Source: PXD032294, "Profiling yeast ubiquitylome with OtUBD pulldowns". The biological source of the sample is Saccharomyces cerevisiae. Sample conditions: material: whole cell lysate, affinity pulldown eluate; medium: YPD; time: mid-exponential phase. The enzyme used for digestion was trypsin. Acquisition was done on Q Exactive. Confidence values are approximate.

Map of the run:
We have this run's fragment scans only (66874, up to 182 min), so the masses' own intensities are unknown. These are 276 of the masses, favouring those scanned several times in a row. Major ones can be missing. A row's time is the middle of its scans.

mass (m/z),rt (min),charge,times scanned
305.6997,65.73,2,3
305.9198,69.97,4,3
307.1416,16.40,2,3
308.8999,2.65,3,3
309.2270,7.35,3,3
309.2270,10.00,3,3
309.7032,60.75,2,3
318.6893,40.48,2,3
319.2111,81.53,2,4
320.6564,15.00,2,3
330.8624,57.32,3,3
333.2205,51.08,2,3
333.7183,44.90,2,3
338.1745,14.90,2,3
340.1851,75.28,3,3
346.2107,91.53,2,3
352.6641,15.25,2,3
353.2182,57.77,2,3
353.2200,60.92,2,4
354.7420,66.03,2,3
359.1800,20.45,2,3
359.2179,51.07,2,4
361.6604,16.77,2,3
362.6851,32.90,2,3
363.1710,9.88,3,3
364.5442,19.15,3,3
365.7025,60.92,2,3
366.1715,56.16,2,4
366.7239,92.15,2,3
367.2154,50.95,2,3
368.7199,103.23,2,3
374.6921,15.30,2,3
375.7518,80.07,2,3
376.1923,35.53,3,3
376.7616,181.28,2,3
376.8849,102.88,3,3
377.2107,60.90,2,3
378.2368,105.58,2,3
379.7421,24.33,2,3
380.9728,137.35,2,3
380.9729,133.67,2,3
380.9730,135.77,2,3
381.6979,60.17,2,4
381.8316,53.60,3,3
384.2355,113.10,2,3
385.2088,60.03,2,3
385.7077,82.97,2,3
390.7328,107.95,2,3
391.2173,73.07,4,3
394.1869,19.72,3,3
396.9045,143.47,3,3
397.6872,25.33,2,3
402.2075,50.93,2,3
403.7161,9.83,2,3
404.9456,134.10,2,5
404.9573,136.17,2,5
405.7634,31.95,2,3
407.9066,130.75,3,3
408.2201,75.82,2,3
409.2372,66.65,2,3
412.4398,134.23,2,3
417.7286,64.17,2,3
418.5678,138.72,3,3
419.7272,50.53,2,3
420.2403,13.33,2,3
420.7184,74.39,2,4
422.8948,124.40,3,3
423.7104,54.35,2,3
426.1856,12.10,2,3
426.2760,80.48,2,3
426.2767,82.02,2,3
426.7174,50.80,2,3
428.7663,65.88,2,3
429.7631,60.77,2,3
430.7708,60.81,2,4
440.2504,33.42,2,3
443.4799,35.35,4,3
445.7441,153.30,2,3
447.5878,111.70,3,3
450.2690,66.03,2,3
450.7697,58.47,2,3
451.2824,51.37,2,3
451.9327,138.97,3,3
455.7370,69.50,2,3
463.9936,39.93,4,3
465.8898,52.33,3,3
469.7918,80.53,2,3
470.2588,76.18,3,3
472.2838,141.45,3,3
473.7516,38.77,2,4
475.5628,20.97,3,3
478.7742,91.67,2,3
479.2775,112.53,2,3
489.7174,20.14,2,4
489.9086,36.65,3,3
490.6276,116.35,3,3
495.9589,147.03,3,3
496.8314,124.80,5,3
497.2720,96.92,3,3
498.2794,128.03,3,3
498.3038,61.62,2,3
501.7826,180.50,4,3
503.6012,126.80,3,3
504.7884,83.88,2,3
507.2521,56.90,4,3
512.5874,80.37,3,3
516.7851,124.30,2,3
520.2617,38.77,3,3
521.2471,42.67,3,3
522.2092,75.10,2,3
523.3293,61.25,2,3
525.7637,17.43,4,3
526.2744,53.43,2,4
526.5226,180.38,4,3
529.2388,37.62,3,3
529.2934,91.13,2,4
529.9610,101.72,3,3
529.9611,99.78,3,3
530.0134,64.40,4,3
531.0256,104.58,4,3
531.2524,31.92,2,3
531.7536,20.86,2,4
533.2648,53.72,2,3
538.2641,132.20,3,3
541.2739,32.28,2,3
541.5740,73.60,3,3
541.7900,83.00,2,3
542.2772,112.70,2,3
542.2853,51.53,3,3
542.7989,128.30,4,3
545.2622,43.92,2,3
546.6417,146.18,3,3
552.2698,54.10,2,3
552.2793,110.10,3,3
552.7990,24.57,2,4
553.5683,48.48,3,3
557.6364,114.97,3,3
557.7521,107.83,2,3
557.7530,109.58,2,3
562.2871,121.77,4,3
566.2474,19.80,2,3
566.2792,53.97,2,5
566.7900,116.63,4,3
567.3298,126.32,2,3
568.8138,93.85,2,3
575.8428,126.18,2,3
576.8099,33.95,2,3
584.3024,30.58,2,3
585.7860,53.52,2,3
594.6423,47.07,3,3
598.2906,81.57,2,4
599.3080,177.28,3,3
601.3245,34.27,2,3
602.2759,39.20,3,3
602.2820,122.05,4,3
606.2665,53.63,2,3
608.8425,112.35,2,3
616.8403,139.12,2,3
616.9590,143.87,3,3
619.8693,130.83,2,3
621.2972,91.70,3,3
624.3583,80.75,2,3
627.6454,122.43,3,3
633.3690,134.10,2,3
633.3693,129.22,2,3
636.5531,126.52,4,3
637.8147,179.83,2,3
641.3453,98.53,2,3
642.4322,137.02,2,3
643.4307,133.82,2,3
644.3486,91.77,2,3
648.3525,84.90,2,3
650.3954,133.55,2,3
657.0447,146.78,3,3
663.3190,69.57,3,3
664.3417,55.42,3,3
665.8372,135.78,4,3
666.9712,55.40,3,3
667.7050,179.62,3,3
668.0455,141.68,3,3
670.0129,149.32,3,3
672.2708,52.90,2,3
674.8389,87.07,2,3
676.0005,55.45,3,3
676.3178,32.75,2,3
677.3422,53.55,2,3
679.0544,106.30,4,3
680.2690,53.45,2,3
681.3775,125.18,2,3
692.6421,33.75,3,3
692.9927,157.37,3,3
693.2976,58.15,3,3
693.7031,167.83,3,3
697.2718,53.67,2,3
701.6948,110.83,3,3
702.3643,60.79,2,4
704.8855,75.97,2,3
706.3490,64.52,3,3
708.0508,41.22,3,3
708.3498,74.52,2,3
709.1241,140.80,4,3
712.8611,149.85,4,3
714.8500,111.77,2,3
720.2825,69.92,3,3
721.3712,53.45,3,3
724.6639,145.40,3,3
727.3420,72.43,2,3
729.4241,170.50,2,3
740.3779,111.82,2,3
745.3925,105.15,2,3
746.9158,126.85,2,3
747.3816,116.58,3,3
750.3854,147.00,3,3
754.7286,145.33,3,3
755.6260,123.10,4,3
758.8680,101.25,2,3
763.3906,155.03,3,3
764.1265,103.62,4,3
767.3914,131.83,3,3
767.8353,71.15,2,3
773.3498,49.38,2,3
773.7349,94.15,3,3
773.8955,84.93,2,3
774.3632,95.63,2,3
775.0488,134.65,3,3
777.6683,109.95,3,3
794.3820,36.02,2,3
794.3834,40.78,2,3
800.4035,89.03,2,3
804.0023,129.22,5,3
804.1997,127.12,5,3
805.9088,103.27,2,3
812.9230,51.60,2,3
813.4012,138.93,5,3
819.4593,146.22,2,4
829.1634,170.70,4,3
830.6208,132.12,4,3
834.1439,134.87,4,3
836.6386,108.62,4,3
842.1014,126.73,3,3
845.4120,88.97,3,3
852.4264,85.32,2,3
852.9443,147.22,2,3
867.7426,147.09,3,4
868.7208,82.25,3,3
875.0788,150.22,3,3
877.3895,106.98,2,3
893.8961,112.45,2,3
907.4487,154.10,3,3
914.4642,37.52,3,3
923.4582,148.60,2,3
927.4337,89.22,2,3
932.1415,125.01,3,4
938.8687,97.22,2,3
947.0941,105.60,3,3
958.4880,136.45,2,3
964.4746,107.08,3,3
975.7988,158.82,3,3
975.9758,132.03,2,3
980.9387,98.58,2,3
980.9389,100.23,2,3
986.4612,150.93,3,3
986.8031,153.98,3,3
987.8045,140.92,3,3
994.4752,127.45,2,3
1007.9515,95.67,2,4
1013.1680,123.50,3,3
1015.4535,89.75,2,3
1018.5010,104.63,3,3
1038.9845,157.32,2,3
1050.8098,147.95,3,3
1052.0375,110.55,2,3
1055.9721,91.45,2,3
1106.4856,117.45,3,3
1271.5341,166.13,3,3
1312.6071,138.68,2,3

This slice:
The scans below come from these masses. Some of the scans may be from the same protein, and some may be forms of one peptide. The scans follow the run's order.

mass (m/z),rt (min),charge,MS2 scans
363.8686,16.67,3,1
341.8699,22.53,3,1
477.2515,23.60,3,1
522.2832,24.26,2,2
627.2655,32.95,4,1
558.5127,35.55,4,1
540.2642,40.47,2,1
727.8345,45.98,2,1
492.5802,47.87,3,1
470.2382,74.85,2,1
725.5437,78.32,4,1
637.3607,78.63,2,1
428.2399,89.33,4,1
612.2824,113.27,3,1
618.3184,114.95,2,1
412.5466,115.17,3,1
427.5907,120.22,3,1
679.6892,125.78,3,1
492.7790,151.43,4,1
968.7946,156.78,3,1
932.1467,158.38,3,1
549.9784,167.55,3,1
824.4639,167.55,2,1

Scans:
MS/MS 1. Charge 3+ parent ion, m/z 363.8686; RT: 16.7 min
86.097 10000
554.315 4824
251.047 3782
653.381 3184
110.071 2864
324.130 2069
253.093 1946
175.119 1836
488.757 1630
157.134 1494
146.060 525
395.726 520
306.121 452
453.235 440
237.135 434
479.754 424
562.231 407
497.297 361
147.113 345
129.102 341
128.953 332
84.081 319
Peaks accounted for:
- 175.119: y1+
- 497.297: y4+
- 554.315: y5+
- 653.381: y6+
- 395.726: y7++
- 453.235: y8++
- 488.757: y9++
- 479.754: y9-H2O++
- 157.134: a2+
- 237.135: internal HV
- 253.093: internal DH
- 324.130: internal ADH
- 84.081: imm(K-NH3)
- 86.097: imm(L/I)
- 110.071: imm(H)
Best candidate: IADHVGGHKR
Probability: 0.99
Protein: Chromatin structure-remodeling complex protein RSC8 (RSC8, P43609)

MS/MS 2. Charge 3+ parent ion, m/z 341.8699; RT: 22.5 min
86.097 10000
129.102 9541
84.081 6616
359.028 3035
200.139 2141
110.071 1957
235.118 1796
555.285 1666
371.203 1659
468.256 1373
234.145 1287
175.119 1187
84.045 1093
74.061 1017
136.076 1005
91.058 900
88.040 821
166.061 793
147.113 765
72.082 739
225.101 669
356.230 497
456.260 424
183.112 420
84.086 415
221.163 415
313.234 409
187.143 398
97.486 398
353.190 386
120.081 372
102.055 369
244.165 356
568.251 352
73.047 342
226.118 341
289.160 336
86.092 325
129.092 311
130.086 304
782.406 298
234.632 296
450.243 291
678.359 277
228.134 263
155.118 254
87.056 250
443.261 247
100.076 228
Peaks accounted for:
- 147.113: y1+
- 74.061: y1++
- 234.145: y2+
- 371.203: y3+
- 468.256: y4+
- 234.632: y4++
- 555.285: y5+
- 356.230: b3+
- 129.102: y1-H2O+
- 130.086: y1-NH3+
- 353.190: y3-H2O+
- 450.243: y4-H2O+
- 226.118: y4-NH3++
- 443.261: internal KNIS
- 84.081: imm(K-NH3)
- 86.097: imm(L/I)
- 87.056: imm(N)
- 110.071: imm(H)
Best candidate: LKNISPHSK
Probability: 0.99
Protein: Sideroflexin FSF1 (FSF1, Q12029)

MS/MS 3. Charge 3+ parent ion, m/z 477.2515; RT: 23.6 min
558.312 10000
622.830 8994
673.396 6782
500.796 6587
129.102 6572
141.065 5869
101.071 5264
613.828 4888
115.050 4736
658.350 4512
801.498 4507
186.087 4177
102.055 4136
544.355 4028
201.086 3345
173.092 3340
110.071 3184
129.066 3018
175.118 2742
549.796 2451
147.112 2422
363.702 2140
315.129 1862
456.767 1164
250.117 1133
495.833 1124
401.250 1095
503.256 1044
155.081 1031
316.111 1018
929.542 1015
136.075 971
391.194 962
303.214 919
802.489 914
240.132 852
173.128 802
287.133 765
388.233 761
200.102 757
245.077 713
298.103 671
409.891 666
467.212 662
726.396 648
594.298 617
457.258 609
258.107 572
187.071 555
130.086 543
Peaks accounted for:
- 147.112: y1+
- 303.214: y2+
- 544.355: y4+
- 673.396: y5+
- 801.498: y6+
- 401.250: y6++
- 929.542: y7+
- 500.796: y8++
- 558.312: y9++
- 622.830: y10++
- 658.350: y11++
- 115.050: b2+
- 186.087: b3+
- 315.129: b4+
- 129.102: y1-H2O+
- 130.086: y1-NH3+
- 456.767: y7-NH3++
- 549.796: y9-NH3++
- 613.828: y10-H2O++
- 287.133: a4+
- 129.066: internal GA
- 173.092: internal AE-CO
- 187.071: internal DA
- 200.102: internal AQ
- 201.086: internal AE
- 245.077: internal ED
- 258.107: internal EQ
- 298.103: internal AED-H2O
- 316.111: internal AED
- 101.071: imm(Q)
- 102.055: imm(E)
Best candidate: GGAEDAQKEQIRK
Probability: 0.99
Protein: FACT complex subunit SPT16 (SPT16, P32558)

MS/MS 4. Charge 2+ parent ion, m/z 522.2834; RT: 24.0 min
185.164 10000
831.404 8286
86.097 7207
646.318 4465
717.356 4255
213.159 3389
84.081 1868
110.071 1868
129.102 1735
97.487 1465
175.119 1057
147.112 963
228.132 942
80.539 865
Peaks accounted for:
- 175.119: y1+
- 646.318: y5+
- 717.356: y6+
- 831.404: y7+
- 213.159: b2+
- 185.164: a2+
- 228.132: internal IN
- 86.097: imm(L/I)
Best candidate: VINASQQQR
Probability: 0.99
Protein: DNA polymerase epsilon subunit B (DPB2, P24482)

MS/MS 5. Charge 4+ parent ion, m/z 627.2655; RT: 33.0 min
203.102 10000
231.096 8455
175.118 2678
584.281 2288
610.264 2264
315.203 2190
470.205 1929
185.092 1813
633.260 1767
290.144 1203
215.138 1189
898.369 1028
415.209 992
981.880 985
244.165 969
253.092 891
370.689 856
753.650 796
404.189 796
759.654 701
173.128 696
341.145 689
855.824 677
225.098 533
Peaks accounted for:
- 175.118: y1+
- 290.144: y2+
- 633.260: y5+
- 898.369: y7+
- 855.824: y14++
- 981.880: y16++
- 231.096: b2+
- 203.102: a2+
- 215.138: internal IT
- 225.098: internal SH
- 253.092: internal DH
Best candidate: TEITVDHTEEDSHNHQNNN[+0.9840]DR
Probability: 0.40
Other candidates: TEITVDHTEEDSHNHQNN[+0.9840]NDR, probability 0.35; TEITVDHTEEDSHNHQN[+0.9840]NNDR, probability 0.10
The doubt is over which residue is modified.
Protein: Manganese transporter SMF1 (SMF1, P38925)

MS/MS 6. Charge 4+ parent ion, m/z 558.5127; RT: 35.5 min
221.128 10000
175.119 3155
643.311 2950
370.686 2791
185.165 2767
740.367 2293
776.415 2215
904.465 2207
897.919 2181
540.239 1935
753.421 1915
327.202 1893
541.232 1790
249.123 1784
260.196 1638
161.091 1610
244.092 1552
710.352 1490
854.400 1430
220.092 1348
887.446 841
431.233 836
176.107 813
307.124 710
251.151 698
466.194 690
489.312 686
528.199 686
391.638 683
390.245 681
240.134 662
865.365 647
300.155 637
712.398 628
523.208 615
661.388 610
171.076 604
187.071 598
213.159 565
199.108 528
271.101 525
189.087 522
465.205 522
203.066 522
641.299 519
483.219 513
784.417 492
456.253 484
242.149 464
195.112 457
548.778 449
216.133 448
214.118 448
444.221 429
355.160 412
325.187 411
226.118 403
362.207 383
Peaks accounted for:
- 175.119: y1+
- 390.245: y3+
- 489.312: y4+
- 753.421: y6+
- 710.352: y11++
- 854.400: y14++
- 897.919: y15++
- 249.123: b2+
- 466.194: b9-H2O++
- 221.128: a2+
Best candidate: TFTSSSSNHEREDTYVSKR
Probability: 0.90
Protein: Manganese transporter SMF1 (SMF1, P38925)

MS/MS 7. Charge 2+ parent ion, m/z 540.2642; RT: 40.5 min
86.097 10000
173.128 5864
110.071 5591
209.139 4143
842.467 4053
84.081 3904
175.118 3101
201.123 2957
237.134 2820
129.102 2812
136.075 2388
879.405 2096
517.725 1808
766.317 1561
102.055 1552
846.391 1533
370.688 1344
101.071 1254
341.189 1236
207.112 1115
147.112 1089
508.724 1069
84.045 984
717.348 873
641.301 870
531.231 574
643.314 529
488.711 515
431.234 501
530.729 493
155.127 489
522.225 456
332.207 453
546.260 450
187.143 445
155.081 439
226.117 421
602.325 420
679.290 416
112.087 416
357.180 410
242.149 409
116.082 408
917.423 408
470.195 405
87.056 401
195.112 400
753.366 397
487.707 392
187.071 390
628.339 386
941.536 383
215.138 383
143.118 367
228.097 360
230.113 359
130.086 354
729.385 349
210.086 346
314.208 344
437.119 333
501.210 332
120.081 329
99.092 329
Peaks accounted for:
- 147.112: y1+
- 679.290: y6+
- 766.317: y7+
- 879.405: y8+
- 201.123: b2+
- 314.208: b3+
- 129.102: y1-H2O+
- 130.086: y1-NH3+
- 173.128: a2+
- 84.045: imm(E-H2O)
- 84.081: imm(K-NH3)
- 86.097: imm(L/I)
- 87.056: imm(N)
- 102.055: imm(E)
Best candidate: SILSSSNDEK
Probability: 0.50
Protein: GPI ethanolamine phosphate transferase 3 (GPI13, Q07830), if the peptide is right

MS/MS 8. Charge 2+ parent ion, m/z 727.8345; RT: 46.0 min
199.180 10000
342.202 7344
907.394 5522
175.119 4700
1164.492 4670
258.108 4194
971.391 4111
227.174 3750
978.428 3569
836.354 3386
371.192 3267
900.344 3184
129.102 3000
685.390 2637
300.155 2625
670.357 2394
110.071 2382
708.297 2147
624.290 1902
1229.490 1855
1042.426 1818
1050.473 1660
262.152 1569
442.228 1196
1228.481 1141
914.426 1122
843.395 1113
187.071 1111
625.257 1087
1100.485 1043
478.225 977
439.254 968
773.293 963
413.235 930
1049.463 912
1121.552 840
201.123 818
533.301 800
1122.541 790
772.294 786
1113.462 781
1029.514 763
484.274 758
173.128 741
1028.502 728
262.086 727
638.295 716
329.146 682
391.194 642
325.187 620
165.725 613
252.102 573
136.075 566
Peaks accounted for:
- 175.119: y1+
- 262.152: y2+
- 391.194: y3+
- 478.225: y4+
- 625.257: y5+
- 772.294: y6+
- 900.344: y7+
- 971.391: y8+
- 1042.426: y9+
- 1113.462: y10+
- 1228.481: y11+
- 227.174: b2+
- 342.202: b3+
- 413.235: b4+
- 484.274: b5+
- 708.297: y6-CH4SO+
- 836.354: y7-CH4SO+
- 907.394: y8-CH4SO+
- 978.428: y9-CH4SO+
- 1049.463: y10-CH4SO+
- 1164.492: y11-CH4SO+
- 199.180: a2+
- 187.071: internal DA
- 258.108: internal DAA
- 300.155: internal LDA
- 329.146: internal DAAA
- 371.192: internal LDAA
Best candidate: LLDAAAQM[+15.9949]M[+15.9949]SESR
Probability: 0.99
Protein: DNA repair protein RAD51 (RAD51, P25454)

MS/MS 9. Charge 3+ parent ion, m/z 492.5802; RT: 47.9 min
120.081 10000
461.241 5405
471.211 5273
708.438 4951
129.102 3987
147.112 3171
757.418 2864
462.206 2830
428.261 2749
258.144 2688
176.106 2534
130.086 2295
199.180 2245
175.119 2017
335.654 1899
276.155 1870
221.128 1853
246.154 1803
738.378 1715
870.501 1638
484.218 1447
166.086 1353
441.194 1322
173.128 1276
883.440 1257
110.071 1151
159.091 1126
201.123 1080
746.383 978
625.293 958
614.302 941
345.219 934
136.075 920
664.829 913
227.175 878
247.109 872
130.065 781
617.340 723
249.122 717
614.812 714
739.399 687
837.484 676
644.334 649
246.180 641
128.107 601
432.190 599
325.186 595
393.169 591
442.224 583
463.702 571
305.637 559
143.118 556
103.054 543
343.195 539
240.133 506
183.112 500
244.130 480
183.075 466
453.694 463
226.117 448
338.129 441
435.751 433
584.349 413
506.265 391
Peaks accounted for:
- 147.112: y1+
- 246.180: y2+
- 617.340: y5+
- 746.383: y6+
- 883.440: y7+
- 442.224: y7++
- 506.265: y8++
- 614.302: y10++
- 664.829: y11++
- 249.122: b2+
- 129.102: y1-H2O+
- 130.086: y1-NH3+
- 221.128: a2+
- 110.071: imm(H)
- 120.081: imm(F)
- 159.091: imm(W)
Best candidate: FTTDKHEANWVK
Probability: 0.99
Protein: Large subunit GTPase 1 (LSG1, P53145)
Likely also present: ILLRPDEK [z=2] - b2+ 227.175, y2+ 276.155, y5+ 644.334, b6+ 708.438, y6+ 757.418, b7+ 837.484, y7+ 870.501

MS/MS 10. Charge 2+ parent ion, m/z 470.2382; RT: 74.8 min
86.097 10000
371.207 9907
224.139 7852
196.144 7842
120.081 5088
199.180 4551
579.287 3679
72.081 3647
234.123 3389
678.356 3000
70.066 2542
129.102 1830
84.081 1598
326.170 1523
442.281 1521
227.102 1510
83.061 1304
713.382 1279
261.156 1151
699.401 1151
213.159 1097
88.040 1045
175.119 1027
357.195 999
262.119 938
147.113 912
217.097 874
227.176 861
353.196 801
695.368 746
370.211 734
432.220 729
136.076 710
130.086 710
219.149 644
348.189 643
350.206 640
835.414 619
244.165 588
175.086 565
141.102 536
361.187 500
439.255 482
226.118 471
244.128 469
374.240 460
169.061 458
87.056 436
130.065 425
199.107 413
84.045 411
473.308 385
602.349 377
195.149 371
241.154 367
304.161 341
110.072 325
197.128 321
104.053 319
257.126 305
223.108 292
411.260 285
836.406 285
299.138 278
Peaks accounted for:
- 175.119: y1+
- 304.161: y2+
- 432.220: y3+
- 579.287: y4+
- 678.356: y5+
- 262.119: b2+
- 361.187: b3+
- 87.056: a1+
- 234.123: a2+
- 72.081: imm(V)
- 84.045: imm(E-H2O)
- 120.081: imm(F)
Best candidate: NFVFQER
Probability: 0.99
Protein: Dol-P-Man:Man(7)GlcNAc(2)-PP-Dol alpha-1,6-mannosyltransferase (ALG12, P53730)

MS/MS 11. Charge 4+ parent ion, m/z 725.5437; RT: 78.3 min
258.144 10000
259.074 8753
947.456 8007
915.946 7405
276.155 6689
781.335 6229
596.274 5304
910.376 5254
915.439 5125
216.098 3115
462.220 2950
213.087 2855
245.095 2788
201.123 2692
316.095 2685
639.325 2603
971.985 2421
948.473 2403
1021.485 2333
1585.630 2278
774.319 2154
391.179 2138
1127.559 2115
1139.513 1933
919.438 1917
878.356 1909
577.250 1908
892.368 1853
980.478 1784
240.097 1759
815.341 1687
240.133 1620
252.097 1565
Peaks accounted for:
- 276.155: y2+
- 391.179: y3+
- 462.220: y4+
- 577.250: y5+
- 781.335: y7+
- 910.376: y8+
- 815.341: y14++
- 774.319: y19+++
- 258.144: y2-H2O+
- 892.368: y8-H2O+
- 213.087: b2-CH4SO+
- 259.074: b2-H2O+
- 316.095: b3-H2O+
Best candidate: EM[+15.9949]GEDYREQDFEEADKEGFDADEK as its M+1 isotope
Probability: 0.90
Protein: Large subunit GTPase 1 (LSG1, P53145)

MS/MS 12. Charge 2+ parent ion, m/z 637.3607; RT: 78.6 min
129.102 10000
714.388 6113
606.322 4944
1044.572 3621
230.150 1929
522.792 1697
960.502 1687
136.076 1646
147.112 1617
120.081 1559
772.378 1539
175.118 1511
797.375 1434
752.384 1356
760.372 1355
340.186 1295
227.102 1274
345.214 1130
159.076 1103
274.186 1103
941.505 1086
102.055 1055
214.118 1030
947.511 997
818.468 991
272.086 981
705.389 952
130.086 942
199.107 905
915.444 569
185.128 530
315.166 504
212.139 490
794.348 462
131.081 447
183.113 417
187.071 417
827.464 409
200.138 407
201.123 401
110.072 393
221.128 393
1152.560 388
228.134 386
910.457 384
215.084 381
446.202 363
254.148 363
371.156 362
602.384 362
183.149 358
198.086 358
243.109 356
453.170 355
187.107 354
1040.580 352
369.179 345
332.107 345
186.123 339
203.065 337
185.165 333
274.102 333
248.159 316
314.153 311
Peaks accounted for:
- 147.112: y1+
- 248.159: y2+
- 606.322: y5+
- 705.389: y6+
- 818.468: y7+
- 947.511: y8+
- 1044.572: y9+
- 522.792: y9++
- 230.150: b2+
- 129.102: y1-H2O+
- 130.086: y1-NH3+
- 212.139: b2-H2O+
- 340.186: internal PEL
- 102.055: imm(E)
- 120.081: imm(F)
Best candidate: TKPELVPNFTK
Probability: 0.99
Protein: FACT complex subunit SPT16 (SPT16, P32558)

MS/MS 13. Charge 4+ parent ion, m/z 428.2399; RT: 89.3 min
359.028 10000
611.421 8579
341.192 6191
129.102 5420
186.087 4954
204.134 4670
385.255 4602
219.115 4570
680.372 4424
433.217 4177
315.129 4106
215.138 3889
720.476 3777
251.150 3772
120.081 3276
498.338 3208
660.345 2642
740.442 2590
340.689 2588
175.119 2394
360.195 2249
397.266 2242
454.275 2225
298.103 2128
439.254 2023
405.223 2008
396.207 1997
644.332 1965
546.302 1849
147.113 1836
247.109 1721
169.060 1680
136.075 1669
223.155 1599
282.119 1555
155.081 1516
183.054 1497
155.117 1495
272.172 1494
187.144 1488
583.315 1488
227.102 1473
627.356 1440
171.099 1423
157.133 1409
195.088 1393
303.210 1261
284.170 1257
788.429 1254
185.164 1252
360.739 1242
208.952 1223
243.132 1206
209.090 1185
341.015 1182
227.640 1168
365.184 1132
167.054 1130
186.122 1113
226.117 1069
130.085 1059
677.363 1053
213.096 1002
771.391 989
Peaks accounted for:
- 147.113: y1+
- 204.134: y2+
- 341.192: y3+
- 171.099: y3++
- 454.275: y4+
- 227.640: y4++
- 583.315: y5+
- 680.372: y6+
- 340.689: y6++
- 433.217: b4+
- 546.302: b5+
- 660.345: b6+
- 788.429: b7+
- 129.102: y1-H2O+
- 130.085: y1-NH3+
- 186.122: y2-H2O+
- 396.207: y7-H2O++
- 155.081: a2+
- 405.223: a4+
Best candidate: [-17.0265]-QAIHLNKLEPELHGK
Probability: 0.99
Protein: Sideroflexin FSF1 (FSF1, Q12029)

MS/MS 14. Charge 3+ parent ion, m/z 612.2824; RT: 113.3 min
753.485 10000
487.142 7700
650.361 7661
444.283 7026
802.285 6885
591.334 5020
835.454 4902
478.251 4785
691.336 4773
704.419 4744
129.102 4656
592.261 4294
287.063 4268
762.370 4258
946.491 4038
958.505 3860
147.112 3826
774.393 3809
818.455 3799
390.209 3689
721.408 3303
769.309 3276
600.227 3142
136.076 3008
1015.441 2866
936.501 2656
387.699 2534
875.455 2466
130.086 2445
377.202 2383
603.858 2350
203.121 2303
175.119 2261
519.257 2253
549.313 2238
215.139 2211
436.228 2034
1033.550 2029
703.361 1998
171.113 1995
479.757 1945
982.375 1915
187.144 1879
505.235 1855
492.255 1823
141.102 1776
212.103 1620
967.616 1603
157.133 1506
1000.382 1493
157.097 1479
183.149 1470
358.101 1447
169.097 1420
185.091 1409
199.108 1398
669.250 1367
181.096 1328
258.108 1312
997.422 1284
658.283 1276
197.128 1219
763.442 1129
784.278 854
Peaks accounted for:
- 147.112: y1+
- 377.202: y3+
- 478.251: y4+
- 591.334: y5+
- 704.419: y6+
- 835.454: y7+
- 936.501: y8+
- 1033.550: y9+
- 287.063: b2+
- 358.101: b3+
- 487.142: b4+
- 600.227: b5+
- 802.285: b7+
- 1000.382: b9+
- 129.102: y1-H2O+
- 130.086: y1-NH3+
- 669.250: b6-H2O+
- 784.278: b7-H2O+
- 982.375: b9-H2O+
Best candidate: HC[+45.9877]AEISDPTMLLTTEK
Probability: 0.99
Protein: Sideroflexin FSF1 (FSF1, Q12029)

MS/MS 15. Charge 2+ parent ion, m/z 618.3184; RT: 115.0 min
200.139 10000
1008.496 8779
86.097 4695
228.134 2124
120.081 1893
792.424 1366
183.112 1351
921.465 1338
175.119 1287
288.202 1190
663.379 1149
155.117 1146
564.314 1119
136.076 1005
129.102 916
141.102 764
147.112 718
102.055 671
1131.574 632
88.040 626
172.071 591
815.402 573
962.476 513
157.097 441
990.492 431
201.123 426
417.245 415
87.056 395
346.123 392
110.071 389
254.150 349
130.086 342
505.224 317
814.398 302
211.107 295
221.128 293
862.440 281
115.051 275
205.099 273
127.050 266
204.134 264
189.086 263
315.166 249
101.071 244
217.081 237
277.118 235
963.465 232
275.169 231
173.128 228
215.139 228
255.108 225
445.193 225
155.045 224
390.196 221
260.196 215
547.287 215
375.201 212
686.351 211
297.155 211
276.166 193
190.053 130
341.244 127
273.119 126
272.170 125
Peaks accounted for:
- 175.119: y1+
- 288.202: y2+
- 417.245: y3+
- 564.314: y4+
- 663.379: y5+
- 792.424: y6+
- 921.465: y7+
- 1008.496: y8+
- 228.134: b2+
- 315.166: b3+
- 547.287: y4-NH3+
- 990.492: y8-H2O+
- 211.107: b2-NH3+
- 297.155: b3-H2O+
- 87.056: a1+
- 200.139: a2+
- 173.128: internal IS-CO
- 183.112: internal IS-H2O
- 189.086: internal SE-CO
- 201.123: internal IS
- 217.081: internal SE
- 277.118: internal FE
- 346.123: internal SEE
- 445.193: internal SEEV
- 86.097: imm(L/I)
- 102.055: imm(E)
- 120.081: imm(F)
Best candidate: NISEEVFELR
Probability: 0.99
Protein: Manganese transporter SMF1 (SMF1, P38925)

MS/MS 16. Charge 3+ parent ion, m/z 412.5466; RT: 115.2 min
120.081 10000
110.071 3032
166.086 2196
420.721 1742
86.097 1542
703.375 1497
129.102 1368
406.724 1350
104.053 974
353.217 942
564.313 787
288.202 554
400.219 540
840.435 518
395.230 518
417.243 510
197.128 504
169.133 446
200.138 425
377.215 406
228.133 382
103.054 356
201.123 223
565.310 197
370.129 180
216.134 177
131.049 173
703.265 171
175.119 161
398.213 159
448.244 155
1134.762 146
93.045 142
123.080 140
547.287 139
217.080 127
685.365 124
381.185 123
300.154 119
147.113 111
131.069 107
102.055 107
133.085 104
The same neutral mass as scan 15, in a different charge state and at about the same time. Recurring here: scan 15's b2+, y1+, y2+, y3+ and y4+.
Peaks accounted for:
- 175.119: y1+
- 288.202: y2+
- 417.243: y3+
- 564.313: y4+
- 228.133: b2+
- 400.219: y3-NH3+
- 547.287: y4-NH3+
- 200.138: a2+
- 201.123: internal IS
- 217.080: internal SE
- 86.097: imm(L/I)
- 102.055: imm(E)
- 120.081: imm(F)
Best candidate: NISEEVFELR
Probability: 0.99
Protein: Manganese transporter SMF1 (SMF1, P38925)

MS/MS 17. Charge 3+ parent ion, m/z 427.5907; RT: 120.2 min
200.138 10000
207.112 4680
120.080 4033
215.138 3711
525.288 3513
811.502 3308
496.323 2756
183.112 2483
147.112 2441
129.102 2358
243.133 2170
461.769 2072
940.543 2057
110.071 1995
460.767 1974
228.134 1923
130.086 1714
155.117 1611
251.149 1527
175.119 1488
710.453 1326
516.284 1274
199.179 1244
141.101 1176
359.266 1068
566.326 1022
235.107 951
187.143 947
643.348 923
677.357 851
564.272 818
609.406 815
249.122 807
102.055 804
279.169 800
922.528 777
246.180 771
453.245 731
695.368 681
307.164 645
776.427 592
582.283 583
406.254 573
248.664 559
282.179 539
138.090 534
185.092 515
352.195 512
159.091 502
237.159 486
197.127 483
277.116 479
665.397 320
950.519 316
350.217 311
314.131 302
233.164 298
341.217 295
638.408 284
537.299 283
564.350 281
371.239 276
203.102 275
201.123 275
Peaks accounted for:
- 147.112: y1+
- 246.180: y2+
- 359.266: y3+
- 496.323: y4+
- 248.664: y4++
- 609.406: y5+
- 710.453: y6+
- 811.502: y7+
- 406.254: y7++
- 940.543: y8+
- 228.134: b2+
- 341.217: b3+
- 129.102: y1-H2O+
- 130.086: y1-NH3+
- 922.528: y8-H2O+
- 461.769: y8-H2O++
- 200.138: a2+
- 185.092: internal TT-H2O
- 187.143: internal TI-CO
- 197.127: internal TI-H2O
- 203.102: internal TT
- 215.138: internal TI
- 243.133: internal IE
- 251.149: internal IH
- 350.217: internal HLV
- 352.195: internal TIH
- 453.245: internal TTIH
- 102.055: imm(E)
- 110.071: imm(H)
Best candidate: NLIETTIHLVK
Probability: 0.99
Protein: Oxidant-induced cell-cycle arrest protein 5 (OCA5, P38738)

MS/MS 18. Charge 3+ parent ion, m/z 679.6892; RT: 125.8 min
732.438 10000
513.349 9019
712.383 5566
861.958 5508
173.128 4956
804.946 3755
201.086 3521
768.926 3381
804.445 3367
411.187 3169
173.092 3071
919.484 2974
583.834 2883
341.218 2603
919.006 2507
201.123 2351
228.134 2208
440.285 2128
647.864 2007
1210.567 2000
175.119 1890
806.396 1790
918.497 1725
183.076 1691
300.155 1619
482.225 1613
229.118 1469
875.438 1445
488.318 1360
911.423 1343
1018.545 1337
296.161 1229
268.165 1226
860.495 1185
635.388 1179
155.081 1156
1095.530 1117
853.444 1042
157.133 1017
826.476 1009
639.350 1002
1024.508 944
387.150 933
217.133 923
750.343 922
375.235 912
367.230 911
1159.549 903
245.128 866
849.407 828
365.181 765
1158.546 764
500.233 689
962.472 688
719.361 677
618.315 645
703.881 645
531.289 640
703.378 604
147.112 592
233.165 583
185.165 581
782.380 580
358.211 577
Peaks accounted for:
- 175.119: y1+
- 375.235: y3+
- 488.318: y4+
- 635.388: y5+
- 732.438: y6+
- 860.495: y7+
- 201.123: b2+
- 712.383: b6+
- 875.438: b7+
- 962.472: b8+
- 358.211: y3-NH3+
- 1159.549: b10-H2O+
- 173.128: a2+
Best candidate: SILFHNYSSQQPFILSR
Probability: 0.99
Protein: Vacuolar protein sorting-associated protein 33 (VPS33, P20795)

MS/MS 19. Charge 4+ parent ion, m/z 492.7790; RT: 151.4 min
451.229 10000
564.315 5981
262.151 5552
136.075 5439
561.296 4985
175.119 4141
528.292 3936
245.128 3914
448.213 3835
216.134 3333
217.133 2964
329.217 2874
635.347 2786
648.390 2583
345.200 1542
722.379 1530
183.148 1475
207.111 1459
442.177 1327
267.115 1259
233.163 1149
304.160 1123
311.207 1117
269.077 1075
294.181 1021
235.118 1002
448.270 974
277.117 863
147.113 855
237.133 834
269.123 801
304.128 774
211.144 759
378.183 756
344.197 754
Peaks accounted for:
- 175.119: y1+
- 304.160: y2+
- 451.229: y3+
- 564.315: y4+
- 635.347: y5+
- 722.379: y6+
- 216.134: b2+
- 329.217: b3+
- 311.207: b3-H2O+
Best candidate: SKLPTKPIFSFSALFER
Probability: 0.99
Protein: Oxidant-induced cell-cycle arrest protein 5 (OCA5, P38738)

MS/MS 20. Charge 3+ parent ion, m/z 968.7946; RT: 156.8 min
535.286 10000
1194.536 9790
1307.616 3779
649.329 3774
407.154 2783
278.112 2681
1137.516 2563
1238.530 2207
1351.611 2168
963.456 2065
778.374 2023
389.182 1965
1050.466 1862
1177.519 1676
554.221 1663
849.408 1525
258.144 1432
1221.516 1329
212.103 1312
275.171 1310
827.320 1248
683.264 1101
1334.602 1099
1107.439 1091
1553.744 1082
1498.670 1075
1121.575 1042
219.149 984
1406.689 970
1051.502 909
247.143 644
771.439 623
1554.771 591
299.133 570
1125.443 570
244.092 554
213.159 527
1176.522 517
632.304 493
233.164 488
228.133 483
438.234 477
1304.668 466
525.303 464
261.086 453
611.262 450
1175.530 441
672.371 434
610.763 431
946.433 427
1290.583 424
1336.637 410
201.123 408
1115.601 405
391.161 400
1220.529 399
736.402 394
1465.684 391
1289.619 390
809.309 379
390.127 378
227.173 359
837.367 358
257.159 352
Peaks accounted for:
- 275.171: y2+
- 438.234: y3+
- 535.286: y4+
- 649.329: y5+
- 778.374: y6+
- 849.408: y7+
- 963.456: y8+
- 1137.516: y10+
- 1194.536: y11+
- 1307.616: y12+
- 1406.689: y13+
- 1553.744: y14+
- 278.112: b2+
- 407.154: b3+
- 554.221: b4+
- 683.264: b5+
- 827.320: b7+
- 1125.443: b10+
- 1238.530: b11+
- 1351.611: b12+
- 1498.670: b13+
- 257.159: y2-H2O+
- 258.144: y2-NH3+
- 632.304: y5-NH3+
- 946.433: y8-NH3+
- 1176.522: y11-H2O+
- 1177.519: y11-NH3+
- 1289.619: y12-H2O+
- 1290.583: y12-NH3+
- 261.086: b2-NH3+
- 390.127: b3-NH3+
- 809.309: b7-H2O+
- 1107.439: b10-H2O+
- 1220.529: b11-H2O+
- 1221.516: b11-NH3+
- 1334.602: b12-NH3+
- 201.123: internal SL
- 212.103: internal PN
- 213.159: internal VL
- 219.149: internal FV-CO
- 227.173: internal LL
- 244.092: internal NE
- 247.143: internal FV
- 299.133: internal SPN
- 389.182: internal PYQ
- 391.161: internal NEF
- 525.303: internal PNSLL
- 672.371: internal PNSLLF
Best candidate: YNEFEGSPNSLLFVLGSSNAENPYQK
Probability: 0.99
Protein: FACT complex subunit SPT16 (SPT16, P32558)

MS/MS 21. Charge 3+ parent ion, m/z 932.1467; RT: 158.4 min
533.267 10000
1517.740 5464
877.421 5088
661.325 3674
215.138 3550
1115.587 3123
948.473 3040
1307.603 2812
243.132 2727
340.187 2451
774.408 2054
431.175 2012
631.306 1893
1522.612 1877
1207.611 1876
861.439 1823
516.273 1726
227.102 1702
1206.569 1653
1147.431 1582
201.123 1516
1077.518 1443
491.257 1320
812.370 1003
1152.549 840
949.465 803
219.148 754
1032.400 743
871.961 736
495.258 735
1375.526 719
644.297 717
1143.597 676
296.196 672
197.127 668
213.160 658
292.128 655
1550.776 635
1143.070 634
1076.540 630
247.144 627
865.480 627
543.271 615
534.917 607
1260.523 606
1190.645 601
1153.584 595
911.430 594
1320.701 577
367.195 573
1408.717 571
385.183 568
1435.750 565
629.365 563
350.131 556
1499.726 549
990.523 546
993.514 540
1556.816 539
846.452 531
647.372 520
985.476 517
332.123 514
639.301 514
Peaks accounted for:
- 533.267: y5+
- 661.325: y6+
- 774.408: y7+
- 861.439: y8+
- 948.473: y9+
- 1077.518: y10+
- 1307.603: y12+
- 1517.740: y14+
- 247.144: b2+
- 647.372: b6+
- 644.297: y6-NH3+
- 1499.726: y14-H2O+
- 629.365: b6-H2O+
- 219.148: a2+
- 197.127: internal LT-H2O
- 201.123: internal SI
- 215.138: internal LT
- 227.102: internal PE
- 243.132: internal EL
- 292.128: internal YQ
- 340.187: internal LPE
- 631.306: internal PELYQ
Best candidate: VFSSILPELYQPLTEESSLQPSSSR
Probability: 0.90
Protein: Oxidant-induced cell-cycle arrest protein 5 (OCA5, P38738)

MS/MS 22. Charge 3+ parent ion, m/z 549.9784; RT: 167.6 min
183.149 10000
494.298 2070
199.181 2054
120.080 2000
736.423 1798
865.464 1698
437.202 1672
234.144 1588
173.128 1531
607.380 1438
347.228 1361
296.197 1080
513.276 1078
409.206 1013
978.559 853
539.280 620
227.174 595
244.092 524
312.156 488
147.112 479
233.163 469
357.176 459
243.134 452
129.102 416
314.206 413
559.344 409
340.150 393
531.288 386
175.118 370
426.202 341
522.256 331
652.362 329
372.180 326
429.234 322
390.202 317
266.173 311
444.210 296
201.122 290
Peaks accounted for:
- 147.112: y1+
- 234.144: y2+
- 347.228: y3+
- 494.298: y4+
- 607.380: y5+
- 736.423: y6+
- 865.464: y7+
- 227.174: b2+
- 314.206: b3+
- 129.102: y1-H2O+
- 296.197: b3-H2O+
- 652.362: b6-H2O+
- 199.181: a2+
- 173.128: internal LS-CO
- 201.122: internal LS
- 243.134: internal LE
- 244.092: internal DQ
- 357.176: internal IDQ
- 390.202: internal ELF
- 429.234: internal LSID
- 444.210: internal SIDQ
- 120.080: imm(F)
Best candidate: ILSIDQLEELFLSK
Probability: 0.99
Protein: Large subunit GTPase 1 (LSG1, P53145)

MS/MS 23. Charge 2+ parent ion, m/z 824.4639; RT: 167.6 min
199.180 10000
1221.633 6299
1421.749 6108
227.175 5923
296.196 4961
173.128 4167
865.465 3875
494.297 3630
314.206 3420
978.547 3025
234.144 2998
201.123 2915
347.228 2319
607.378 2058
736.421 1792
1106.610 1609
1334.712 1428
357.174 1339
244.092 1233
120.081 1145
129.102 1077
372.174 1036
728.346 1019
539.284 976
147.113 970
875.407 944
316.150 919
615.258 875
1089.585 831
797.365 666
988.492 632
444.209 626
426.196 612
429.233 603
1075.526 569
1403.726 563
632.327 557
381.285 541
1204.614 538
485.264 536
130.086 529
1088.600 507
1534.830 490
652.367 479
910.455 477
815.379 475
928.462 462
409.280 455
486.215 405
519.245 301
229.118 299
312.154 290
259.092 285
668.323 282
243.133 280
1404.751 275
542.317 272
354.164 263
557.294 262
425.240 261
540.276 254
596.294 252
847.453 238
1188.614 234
Same neutral mass as scan 22, at another charge and at about the same time. Recurring here: scan 22's b3+, y1+, y2+, y3+, y4+, y5+, y6+ and y7+.
Peaks accounted for:
- 147.113: y1+
- 234.144: y2+
- 347.228: y3+
- 494.297: y4+
- 607.378: y5+
- 736.421: y6+
- 865.465: y7+
- 978.547: y8+
- 1106.610: y9+
- 1221.633: y10+
- 1334.712: y11+
- 1421.749: y12+
- 1534.830: y13+
- 227.175: b2+
- 314.206: b3+
- 542.317: b5+
- 129.102: y1-H2O+
- 130.086: y1-NH3+
- 847.453: y7-H2O+
- 1088.600: y9-H2O+
- 1089.585: y9-NH3+
- 1204.614: y10-NH3+
- 1403.726: y12-H2O+
- 296.196: b3-H2O+
- 409.280: b4-H2O+
- 652.367: b6-H2O+
- 199.180: a2+
- 173.128: internal LS-CO
- 201.123: internal LS
- 229.118: internal ID
- 243.133: internal LE
- 244.092: internal DQ
- 259.092: internal EE
- 316.150: internal SID
- 354.164: internal LEE-H2O
- 357.174: internal IDQ
- 372.174: internal LEE
- 429.233: internal LSID
- 444.209: internal SIDQ
- 486.215: internal DQLE
- 519.245: internal EELF
- 120.081: imm(F)
Best candidate: ILSIDQLEELFLSK
Probability: 0.99
Protein: Large subunit GTPase 1 (LSG1, P53145)

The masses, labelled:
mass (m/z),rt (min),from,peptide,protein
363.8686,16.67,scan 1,IADHVGGHKR,RSC8
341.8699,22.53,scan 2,LKNISPHSK,FSF1
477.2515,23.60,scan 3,GGAEDAQKEQIRK,SPT16
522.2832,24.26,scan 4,VINASQQQR,DPB2
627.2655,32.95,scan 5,TEITVDHTEEDSHNHQNNN[+0.9840]DR (site uncertain),SMF1
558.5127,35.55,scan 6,TFTSSSSNHEREDTYVSKR,SMF1
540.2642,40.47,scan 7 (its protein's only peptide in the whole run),SILSSSNDEK (uncertain),"GPI13, if the peptide is right (rests on one peptide)"
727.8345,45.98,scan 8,LLDAAAQM[+15.9949]M[+15.9949]SESR,RAD51
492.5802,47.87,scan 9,FTTDKHEANWVK,LSG1
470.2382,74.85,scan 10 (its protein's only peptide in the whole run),NFVFQER,ALG12 (rests on one peptide)
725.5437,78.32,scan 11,EM[+15.9949]GEDYREQDFEEADKEGFDADEK as its M+1 isotope,LSG1
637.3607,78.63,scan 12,TKPELVPNFTK,SPT16
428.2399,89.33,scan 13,[-17.0265]-QAIHLNKLEPELHGK,FSF1
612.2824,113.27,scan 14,HC[+45.9877]AEISDPTMLLTTEK,FSF1
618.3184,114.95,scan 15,NISEEVFELR,SMF1
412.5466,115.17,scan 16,NISEEVFELR,SMF1
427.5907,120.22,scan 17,NLIETTIHLVK,OCA5
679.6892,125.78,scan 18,SILFHNYSSQQPFILSR,VPS33
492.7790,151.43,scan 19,SKLPTKPIFSFSALFER,OCA5
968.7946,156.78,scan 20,YNEFEGSPNSLLFVLGSSNAENPYQK,SPT16
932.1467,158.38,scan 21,VFSSILPELYQPLTEESSLQPSSSR,OCA5
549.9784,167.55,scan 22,ILSIDQLEELFLSK,LSG1
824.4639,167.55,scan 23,ILSIDQLEELFLSK,LSG1

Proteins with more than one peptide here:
- Scans 2, 13 and 14: 3 peptides of Sideroflexin FSF1 (FSF1, Q12029). These scans cover residues 27-42, 170-178 and 296-310 of its 327 residues.
- Scans 3, 12 and 20: 3 peptides of FACT complex subunit SPT16 (SPT16, P32558). These scans cover residues 22-47, 352-362 and 486-498 of its 1035 residues.
- Scans 5, 6, 15 and 16: 3 peptides of Manganese transporter SMF1 (SMF1, P38925). These scans cover residues 22-31, 48-66 and 492-512 of its 575 residues.
- Scans 9, 11, 22 and 23: 3 peptides of Large subunit GTPase 1 (LSG1, P53145). These scans cover residues 53-64, 277-300 and 307-320 of its 640 residues.
- Scans 17, 19 and 21: 3 peptides of Oxidant-induced cell-cycle arrest protein 5 (OCA5, P38738). These scans cover residues 25-35, 312-328 and 385-409 of its 679 residues.